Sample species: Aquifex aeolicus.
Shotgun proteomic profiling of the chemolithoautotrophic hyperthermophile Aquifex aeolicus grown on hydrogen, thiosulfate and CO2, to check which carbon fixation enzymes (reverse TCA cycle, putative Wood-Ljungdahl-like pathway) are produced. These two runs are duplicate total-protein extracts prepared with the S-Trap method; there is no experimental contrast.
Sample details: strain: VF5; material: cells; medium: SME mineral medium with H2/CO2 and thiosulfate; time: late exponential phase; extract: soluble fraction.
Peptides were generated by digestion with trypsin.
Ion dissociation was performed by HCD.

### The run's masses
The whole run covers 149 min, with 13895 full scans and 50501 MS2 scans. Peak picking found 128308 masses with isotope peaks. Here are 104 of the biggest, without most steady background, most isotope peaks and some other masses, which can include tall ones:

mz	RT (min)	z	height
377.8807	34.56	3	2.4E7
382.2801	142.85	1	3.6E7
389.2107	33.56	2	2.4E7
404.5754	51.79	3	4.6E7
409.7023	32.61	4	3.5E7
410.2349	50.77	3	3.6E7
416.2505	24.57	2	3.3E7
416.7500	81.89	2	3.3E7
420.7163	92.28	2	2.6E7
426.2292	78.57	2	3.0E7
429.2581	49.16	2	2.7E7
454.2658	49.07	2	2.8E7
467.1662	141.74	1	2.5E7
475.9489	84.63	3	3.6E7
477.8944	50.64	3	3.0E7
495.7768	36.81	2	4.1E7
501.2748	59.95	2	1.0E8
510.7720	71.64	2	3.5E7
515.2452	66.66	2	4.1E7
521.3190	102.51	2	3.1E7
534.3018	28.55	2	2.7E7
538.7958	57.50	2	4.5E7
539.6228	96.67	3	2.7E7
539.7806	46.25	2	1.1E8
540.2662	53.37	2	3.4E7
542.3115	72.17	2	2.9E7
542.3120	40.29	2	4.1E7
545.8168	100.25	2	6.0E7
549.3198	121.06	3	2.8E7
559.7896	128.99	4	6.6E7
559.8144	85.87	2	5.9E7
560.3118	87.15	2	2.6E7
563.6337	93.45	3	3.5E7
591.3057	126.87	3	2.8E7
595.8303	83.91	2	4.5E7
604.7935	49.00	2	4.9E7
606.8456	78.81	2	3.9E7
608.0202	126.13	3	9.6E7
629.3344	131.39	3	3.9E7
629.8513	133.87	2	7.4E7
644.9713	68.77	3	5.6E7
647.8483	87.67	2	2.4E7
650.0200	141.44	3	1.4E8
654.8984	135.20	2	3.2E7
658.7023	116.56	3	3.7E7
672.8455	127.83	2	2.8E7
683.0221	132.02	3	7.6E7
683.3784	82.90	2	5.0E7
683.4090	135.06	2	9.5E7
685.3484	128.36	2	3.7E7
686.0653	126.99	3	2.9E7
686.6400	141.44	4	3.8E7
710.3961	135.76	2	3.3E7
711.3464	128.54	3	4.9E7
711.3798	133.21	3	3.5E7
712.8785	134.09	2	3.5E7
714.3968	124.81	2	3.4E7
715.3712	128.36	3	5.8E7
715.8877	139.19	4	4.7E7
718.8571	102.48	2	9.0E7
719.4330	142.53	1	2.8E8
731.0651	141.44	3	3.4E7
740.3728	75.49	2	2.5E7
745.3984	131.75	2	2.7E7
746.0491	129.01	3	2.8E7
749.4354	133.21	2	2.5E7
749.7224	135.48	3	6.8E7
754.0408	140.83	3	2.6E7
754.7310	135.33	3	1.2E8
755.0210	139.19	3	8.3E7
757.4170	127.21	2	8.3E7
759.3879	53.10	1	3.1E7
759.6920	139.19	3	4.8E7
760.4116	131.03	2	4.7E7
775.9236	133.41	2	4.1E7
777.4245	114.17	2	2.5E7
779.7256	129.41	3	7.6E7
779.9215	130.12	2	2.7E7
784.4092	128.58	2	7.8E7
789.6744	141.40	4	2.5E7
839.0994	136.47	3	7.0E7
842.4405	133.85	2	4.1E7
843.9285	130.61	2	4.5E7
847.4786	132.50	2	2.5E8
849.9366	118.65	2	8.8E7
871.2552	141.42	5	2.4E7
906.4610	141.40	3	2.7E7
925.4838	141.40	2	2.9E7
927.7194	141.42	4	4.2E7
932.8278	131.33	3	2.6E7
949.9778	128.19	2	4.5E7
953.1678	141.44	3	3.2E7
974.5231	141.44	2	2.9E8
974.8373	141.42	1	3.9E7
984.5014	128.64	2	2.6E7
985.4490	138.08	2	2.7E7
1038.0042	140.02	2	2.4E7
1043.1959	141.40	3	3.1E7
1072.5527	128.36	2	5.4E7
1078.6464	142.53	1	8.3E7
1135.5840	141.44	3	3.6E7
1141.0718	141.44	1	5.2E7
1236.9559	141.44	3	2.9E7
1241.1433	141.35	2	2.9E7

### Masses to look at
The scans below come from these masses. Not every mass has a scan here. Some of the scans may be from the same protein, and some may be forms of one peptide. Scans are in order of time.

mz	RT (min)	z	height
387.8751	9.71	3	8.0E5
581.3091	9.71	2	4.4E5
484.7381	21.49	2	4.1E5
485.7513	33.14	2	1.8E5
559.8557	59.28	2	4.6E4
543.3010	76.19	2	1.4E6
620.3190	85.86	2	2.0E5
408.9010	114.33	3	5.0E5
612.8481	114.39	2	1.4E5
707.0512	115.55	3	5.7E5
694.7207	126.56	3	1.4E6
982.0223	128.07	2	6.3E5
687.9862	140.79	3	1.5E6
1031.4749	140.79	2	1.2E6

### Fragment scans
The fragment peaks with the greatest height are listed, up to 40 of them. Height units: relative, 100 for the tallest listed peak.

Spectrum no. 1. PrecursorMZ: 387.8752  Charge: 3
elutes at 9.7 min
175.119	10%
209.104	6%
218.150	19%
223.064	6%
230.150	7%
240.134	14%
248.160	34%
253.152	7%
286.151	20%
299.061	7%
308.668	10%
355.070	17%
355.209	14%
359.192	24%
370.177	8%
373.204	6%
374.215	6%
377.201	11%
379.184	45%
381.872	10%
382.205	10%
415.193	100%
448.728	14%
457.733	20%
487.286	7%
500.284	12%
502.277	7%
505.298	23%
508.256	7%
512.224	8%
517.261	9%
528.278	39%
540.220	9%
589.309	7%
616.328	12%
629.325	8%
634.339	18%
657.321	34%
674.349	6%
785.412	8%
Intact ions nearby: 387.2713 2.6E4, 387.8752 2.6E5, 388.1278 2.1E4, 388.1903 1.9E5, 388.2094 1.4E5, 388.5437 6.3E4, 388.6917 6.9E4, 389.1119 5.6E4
Sequence: REEIEKETK
ID confidence: 99%
Labelled peaks:
  415.193 b3
  528.278 b4
  657.321 b5
  248.160 y2
  359.192 y3-H2O
  505.298 y4
  286.151 b2
  457.733 b7²⁺
  634.339 y5
  448.728 b7-H2O²⁺
  500.284 a4
  616.328 y5-H2O
  377.201 y3
  382.205 precursor-H2O³⁺ iso1
  381.872 precursor-H2O³⁺
  308.668 y5-H2O²⁺
  785.412 b6
  629.325 a5
  253.152 y4²⁺
  230.150 y2-H2O
  487.286 y4-H2O
  508.256 b8²⁺
  374.215 y6²⁺

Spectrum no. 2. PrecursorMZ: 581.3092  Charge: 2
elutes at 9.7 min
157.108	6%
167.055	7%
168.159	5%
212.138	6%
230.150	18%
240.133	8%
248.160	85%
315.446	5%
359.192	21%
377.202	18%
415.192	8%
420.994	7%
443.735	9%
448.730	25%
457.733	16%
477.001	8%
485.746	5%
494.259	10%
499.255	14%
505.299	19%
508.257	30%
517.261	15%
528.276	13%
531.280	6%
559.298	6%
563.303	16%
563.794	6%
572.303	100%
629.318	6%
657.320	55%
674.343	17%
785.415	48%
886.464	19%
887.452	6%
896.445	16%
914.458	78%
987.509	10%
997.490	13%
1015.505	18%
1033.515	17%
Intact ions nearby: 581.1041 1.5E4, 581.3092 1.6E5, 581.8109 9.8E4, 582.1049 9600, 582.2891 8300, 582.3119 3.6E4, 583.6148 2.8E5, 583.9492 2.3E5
The same neutral mass as scan 1, in a different charge state and at about the same time. The peaks in common include scan 1's b4, b5, b6, b7²⁺, b8²⁺, y2, y3 and y4.
Sequence: REEIEKETK
ID confidence: 99%
Labelled peaks:
  572.303 precursor-H2O²⁺
  248.160 y2
  914.458 b7
  657.320 b5
  785.415 b6
  508.257 b8²⁺
  448.730 b7-H2O²⁺
  359.192 y3-H2O
  886.464 a7
  505.299 y4
  1015.505 b8
  377.202 y3
  230.150 y2-H2O
  896.445 b7-H2O
  457.733 b7²⁺
  499.255 b8-H2O²⁺
  997.490 b8-H2O
  528.276 b4
  987.509 a8
  494.259 y8-H2O²⁺
  415.192 b3

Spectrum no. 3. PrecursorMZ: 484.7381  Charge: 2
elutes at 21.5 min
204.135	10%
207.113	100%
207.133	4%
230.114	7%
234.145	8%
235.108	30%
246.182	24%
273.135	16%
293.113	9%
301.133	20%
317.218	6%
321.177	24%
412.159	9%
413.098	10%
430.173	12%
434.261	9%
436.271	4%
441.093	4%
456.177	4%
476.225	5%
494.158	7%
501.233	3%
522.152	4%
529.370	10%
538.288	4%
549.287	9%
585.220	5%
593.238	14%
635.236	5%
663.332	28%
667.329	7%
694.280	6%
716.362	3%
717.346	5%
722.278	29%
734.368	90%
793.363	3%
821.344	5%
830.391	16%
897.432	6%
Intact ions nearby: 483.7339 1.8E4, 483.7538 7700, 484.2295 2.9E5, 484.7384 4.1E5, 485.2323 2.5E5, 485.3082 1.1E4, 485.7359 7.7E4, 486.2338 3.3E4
Sequence: AYANDISSK
ID confidence: 99%
Labelled peaks:
  207.113 a2
  734.368 y7
  235.108 b2
  663.332 y6
  321.177 y3
  434.261 y4
  549.287 y5
  234.145 y2
  897.432 y8
  717.346 y7-NH3
  476.225 precursor-NH3²⁺
  716.362 y7-H2O
Probably mixed in: HYEYEVK [z=2] - y2 246.182, b3 430.173, y4 538.288, b4 593.238, y5 667.329, b5 722.278, b6 821.344, y6 830.391

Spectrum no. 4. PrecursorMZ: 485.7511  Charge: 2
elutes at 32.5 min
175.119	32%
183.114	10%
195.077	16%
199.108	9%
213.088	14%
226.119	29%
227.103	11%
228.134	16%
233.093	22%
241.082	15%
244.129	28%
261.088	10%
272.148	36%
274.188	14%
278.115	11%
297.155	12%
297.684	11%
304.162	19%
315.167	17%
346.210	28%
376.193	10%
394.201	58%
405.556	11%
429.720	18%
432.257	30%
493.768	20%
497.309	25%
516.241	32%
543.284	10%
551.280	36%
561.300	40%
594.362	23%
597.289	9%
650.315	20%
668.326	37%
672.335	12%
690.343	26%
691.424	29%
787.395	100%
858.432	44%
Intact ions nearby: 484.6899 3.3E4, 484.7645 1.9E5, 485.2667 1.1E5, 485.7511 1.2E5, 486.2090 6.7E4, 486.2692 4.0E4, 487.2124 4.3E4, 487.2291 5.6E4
Sequence: LNNIPEDR
ID confidence: 90%
Labelled peaks:
  175.119 y1
  516.241 y4
  315.167 y5²⁺
  228.134 b2

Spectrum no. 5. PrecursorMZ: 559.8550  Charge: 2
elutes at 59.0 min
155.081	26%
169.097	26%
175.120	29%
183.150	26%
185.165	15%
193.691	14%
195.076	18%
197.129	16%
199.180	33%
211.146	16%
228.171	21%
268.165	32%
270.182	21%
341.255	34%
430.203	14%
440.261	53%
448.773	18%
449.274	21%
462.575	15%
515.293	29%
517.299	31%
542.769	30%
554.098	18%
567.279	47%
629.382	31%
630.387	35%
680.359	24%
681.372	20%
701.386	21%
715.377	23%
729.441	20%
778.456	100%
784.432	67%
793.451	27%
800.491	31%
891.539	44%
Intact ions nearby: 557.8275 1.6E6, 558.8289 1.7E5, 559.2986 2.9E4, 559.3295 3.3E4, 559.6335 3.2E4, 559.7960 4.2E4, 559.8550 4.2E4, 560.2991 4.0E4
Sequence: VKLPAQPPIR
ID confidence: 40%
Labelled peaks:
  778.456 y7
  891.539 y8
  341.255 b3
  175.120 y1
  228.171 b2
  211.146 b2-NH3
Probably mixed in: NPNLIYEGAK [z=2] - y5 567.279, y6 680.359, b6 715.377, y7 793.451

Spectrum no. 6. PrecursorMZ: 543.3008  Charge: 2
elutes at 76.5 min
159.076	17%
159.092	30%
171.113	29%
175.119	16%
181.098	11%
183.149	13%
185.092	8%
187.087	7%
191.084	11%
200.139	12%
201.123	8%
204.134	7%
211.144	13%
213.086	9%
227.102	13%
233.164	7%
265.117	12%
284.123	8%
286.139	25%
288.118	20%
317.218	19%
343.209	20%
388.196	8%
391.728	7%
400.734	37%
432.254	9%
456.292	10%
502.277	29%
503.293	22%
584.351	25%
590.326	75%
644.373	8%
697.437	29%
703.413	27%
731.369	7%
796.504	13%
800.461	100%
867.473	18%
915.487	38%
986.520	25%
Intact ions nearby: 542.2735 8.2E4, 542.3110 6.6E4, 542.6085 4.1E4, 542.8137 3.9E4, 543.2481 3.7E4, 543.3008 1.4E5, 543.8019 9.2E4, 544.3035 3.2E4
Sequence: VADPLSASGIR
ID confidence: 99%
Labelled peaks:
  800.461 y8
  590.326 y6
  915.487 y9
  400.734 y8²⁺
  171.113 b2
  703.413 y7
  286.139 b3
  986.520 y10
  503.293 y5
  159.076 internal-SA
  175.119 y1
  183.149 internal-PL-CO
  211.144 internal-PL
  432.254 y4
  213.086 internal-DP
  185.092 internal-DP-CO
  201.123 internal-LS
  284.123 internal-ADP
  391.728 y8-H2O²⁺

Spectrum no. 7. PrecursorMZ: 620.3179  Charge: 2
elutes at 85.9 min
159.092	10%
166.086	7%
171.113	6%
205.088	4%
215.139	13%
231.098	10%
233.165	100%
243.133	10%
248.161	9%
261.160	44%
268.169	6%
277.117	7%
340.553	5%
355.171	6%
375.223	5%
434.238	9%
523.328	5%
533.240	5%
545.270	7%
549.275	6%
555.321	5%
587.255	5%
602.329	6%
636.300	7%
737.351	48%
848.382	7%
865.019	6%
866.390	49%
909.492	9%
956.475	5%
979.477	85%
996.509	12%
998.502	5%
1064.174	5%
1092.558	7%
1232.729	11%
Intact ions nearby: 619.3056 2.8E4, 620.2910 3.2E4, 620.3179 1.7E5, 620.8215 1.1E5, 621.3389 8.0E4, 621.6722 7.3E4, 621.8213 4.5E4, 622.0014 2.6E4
Sequence: FLLETSC(+71.04)VEK
ID confidence: 90%
Labelled peaks:
  233.165 a2
  979.477 y8
  866.390 y7
  737.351 y6
  261.160 b2
  215.139 internal-LE-CO
  243.133 internal-LE
  231.098 internal-ET
  848.382 y7-H2O
  636.300 y5
  1092.558 y9
  549.275 y4
  375.223 y3

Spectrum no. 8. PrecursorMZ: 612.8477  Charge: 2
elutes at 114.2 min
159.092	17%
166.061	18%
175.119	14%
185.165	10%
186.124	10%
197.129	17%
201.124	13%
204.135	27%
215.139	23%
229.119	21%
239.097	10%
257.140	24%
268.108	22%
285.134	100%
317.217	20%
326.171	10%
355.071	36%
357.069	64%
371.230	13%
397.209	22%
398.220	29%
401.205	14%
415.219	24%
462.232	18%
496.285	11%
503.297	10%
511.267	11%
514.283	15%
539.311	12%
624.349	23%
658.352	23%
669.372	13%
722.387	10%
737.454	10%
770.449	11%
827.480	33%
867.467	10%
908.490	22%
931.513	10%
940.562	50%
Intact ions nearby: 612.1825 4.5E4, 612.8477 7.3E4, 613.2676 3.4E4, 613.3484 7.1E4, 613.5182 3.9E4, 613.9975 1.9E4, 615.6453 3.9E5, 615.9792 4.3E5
Sequence: FHIGGPLWIGK
ID confidence: 99%
Labelled peaks:
  285.134 b2
  940.562 y9
  827.480 y8
  398.220 b3
  204.135 y2
  257.140 a2
  908.490 b8
  317.217 y3
  159.092 imm W
  539.311 y10²⁺
  770.449 y7
  722.387 b7
  503.297 y4
  186.124 y2-H2O

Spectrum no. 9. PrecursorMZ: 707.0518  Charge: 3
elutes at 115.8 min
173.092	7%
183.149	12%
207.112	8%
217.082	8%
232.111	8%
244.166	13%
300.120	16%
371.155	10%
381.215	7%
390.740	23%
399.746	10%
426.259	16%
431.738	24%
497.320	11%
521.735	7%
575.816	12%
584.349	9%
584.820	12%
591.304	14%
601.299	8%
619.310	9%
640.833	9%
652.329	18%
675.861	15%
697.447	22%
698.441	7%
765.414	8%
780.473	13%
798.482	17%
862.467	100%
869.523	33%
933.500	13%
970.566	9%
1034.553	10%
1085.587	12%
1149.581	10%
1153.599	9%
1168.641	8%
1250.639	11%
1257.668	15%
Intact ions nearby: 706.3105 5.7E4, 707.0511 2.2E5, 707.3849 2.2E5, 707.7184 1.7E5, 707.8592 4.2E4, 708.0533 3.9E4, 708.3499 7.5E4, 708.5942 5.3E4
Sequence: RGGILSLTATDTAPLSGTYPK
ID confidence: 99%
Labelled peaks:
  862.467 y8
  869.523 b9
  431.738 y8²⁺
  390.740 b8-H2O²⁺
  652.329 y6
  798.482 b8
  426.259 b9-H2O²⁺
  1257.668 b13
  780.473 b8-H2O
  933.500 y9
  244.166 y2
  1085.587 b11
  584.820 b12-H2O²⁺
  497.320 b5
  1250.639 y12
  1149.581 y11
  399.746 b8²⁺
  1034.553 y10
  619.310 internal-PLSGTY
  970.566 b10
  584.349 b6
  765.414 y7
  217.082 internal-TD
  1168.641 b12-H2O
  173.092 internal-TA

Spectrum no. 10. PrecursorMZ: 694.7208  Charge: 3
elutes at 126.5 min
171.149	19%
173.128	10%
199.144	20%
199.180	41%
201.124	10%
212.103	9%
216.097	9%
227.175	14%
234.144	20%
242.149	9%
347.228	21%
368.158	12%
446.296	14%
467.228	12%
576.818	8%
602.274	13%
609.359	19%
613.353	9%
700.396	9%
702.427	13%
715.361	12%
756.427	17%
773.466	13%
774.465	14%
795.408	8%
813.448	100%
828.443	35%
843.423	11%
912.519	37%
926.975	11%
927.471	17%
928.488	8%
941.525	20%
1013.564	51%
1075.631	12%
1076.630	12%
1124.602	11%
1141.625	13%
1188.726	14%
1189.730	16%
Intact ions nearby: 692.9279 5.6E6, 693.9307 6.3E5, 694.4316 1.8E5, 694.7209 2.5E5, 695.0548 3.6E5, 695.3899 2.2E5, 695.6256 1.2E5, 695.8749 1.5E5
Sequence: LIKEESQLQTVGFYVLSK
ID confidence: 99%
Labelled peaks:
  813.448 y7
  1013.564 y9
  199.180 a2
  912.519 y8
  828.443 b7
  347.228 y3
  941.525 b8
  234.144 y2
  609.359 y5
  756.427 y6
  227.175 b2
  446.296 y4
  1141.625 y10
  368.158 internal-GFY
  467.228 internal-VGFY
  1124.602 y10-NH3
  201.124 internal-TV
  173.128 internal-TV-CO
  216.097 internal-SQ
  613.353 b5
  242.149 internal-QL
  928.488 y16²⁺
  576.818 b10-H2O²⁺

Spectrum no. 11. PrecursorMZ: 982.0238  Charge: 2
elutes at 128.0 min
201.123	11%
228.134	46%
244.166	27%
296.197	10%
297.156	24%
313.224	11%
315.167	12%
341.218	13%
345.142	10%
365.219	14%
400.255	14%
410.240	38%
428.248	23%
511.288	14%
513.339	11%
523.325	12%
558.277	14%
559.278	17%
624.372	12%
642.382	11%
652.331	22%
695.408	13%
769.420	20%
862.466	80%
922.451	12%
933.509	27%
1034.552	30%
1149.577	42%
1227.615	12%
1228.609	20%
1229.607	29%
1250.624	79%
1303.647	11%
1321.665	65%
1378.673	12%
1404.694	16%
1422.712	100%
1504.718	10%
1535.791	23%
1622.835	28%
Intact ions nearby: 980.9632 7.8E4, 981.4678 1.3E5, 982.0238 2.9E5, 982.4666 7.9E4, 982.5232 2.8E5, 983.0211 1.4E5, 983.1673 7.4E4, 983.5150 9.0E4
Relative to scan 9, this peptide measures about 156.10 Da lighter. Shared peaks include scan 9's y2, y6, y8, y9, y10, y11 and y12. Shifted by that mass: scan 9's b5 to 341.218 (b4 here), b6 to 428.248 (b5 here), b8 to 642.382 (b7 here).
Sequence: GGILSLTATDTAPLSGTYPK
ID confidence: 99%
Labelled peaks:
  1422.712 y14
  862.466 y8
  1250.624 y12
  1321.665 y13
  228.134 b3
  1149.577 y11
  410.240 b5-H2O
  1034.552 y10
  1622.835 y16
  244.166 y2
  933.509 y9
  428.248 b5
  1535.791 y15
  652.331 y6
  1404.694 y14-H2O
  400.255 a5
  695.408 b8-H2O
  341.218 b4
  624.372 b7-H2O
  523.325 b6-H2O
  1303.647 y13-H2O
  642.382 b7
  201.123 internal-LS
  313.224 a4

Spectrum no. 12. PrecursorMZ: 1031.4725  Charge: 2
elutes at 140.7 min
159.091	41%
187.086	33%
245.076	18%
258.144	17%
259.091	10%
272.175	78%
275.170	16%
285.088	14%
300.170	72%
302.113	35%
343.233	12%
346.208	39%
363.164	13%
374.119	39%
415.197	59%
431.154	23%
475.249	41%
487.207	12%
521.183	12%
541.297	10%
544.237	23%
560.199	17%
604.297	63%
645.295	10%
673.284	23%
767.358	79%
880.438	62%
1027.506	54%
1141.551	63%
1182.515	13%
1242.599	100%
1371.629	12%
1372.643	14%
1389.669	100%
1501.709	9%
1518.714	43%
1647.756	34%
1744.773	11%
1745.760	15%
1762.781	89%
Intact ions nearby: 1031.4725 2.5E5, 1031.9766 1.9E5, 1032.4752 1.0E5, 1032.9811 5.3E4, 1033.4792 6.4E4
Sequence: LWDEEFTNFLYEEAQK
ID confidence: 99%
Labelled peaks:
  1389.669 y11
  1242.599 y10
  1762.781 y14
  767.358 y6
  272.175 a2
  300.170 b2
  1141.551 y9
  604.297 y5
  880.438 y7
  415.197 b3
  1027.506 y8
  1518.714 y12
  159.091 imm W
  475.249 y4
  374.119 internal-DEE
  346.208 y3
  302.113 internal-WD
  1647.756 y13
  673.284 b5
  431.154 internal-WDE
  544.237 b4
  245.076 internal-DE
  560.199 internal-WDEE
  258.144 y2-NH3
  275.170 y2
  1745.760 y14-NH3
  1372.643 y11-NH3
  363.164 internal-FTN
  1182.515 b9
  521.183 internal-DEEF
  1744.773 y14-H2O
  259.091 internal-EE

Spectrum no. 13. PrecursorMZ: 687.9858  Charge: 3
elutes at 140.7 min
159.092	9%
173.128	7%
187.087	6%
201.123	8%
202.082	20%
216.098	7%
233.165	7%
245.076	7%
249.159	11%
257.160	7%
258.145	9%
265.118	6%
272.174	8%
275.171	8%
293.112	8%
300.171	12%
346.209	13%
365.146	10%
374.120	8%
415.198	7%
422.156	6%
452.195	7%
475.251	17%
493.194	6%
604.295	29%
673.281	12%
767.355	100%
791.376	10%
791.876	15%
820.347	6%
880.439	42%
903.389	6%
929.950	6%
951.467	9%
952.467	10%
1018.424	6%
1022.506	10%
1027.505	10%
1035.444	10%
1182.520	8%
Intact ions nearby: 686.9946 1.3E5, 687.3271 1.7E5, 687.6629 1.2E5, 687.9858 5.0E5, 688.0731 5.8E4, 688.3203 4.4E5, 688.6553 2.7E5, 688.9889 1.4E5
The same neutral mass as scan 12, at another charge and at about the same time. Shared peaks include scan 12's b9, y2, y3, y4, y5, y6, y7 and y8.
Sequence: LWDEEFTNFLYEEAQK
ID confidence: 99%
Labelled peaks:
  767.355 y6
  880.439 y7
  604.295 y5
  475.251 y4
  346.209 y3
  673.281 b5
  300.171 b2
  1035.444 b8
  1027.505 y8
  159.092 imm W
  258.145 y2-NH3
  272.174 a2
  1182.520 b9
  293.112 internal-YE
  374.120 internal-DEE
  275.171 y2
  216.098 internal-TN
  245.076 internal-DE
  415.198 b3
  257.160 y2-H2O
  493.194 internal-YEEA
  820.347 b6
  422.156 internal-YEE
  265.118 internal-YE-CO
  1018.424 b8-NH3
  903.389 b7-H2O

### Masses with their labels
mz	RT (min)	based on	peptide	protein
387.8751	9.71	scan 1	REEIEKETK	trm1
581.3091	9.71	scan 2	REEIEKETK	trm1
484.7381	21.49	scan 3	AYANDISSK	trm1
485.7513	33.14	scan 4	LNNIPEDR	trm1
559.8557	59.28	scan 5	VKLPAQPPIR (only a guess)	trm1, if the peptide is right
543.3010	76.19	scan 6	VADPLSASGIR	trm1
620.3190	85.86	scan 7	FLLETSC(+71.04)VEK	trm1
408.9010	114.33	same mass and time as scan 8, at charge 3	FHIGGPLWIGK	trm1
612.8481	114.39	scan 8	FHIGGPLWIGK	trm1
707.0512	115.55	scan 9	RGGILSLTATDTAPLSGTYPK	trm1
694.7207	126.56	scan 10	LIKEESQLQTVGFYVLSK	trm1
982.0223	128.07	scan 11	GGILSLTATDTAPLSGTYPK	trm1
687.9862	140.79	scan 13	LWDEEFTNFLYEEAQK	trm1
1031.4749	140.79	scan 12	LWDEEFTNFLYEEAQK	trm1

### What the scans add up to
- Scans 1, 2, 3, 4, 6, 7, 8, 9, 10, 11, 12 and 13: 10 peptides of tRNA (guanine(26)-N(2)/guanine(27)-N(2))-dimethyltransferase (trm1, O67010). These scans cover residues 56-66, 70-88, 99-106, 150-170, 273-308 and 313-330 of its 392 residues. Scan 5 may belong here too.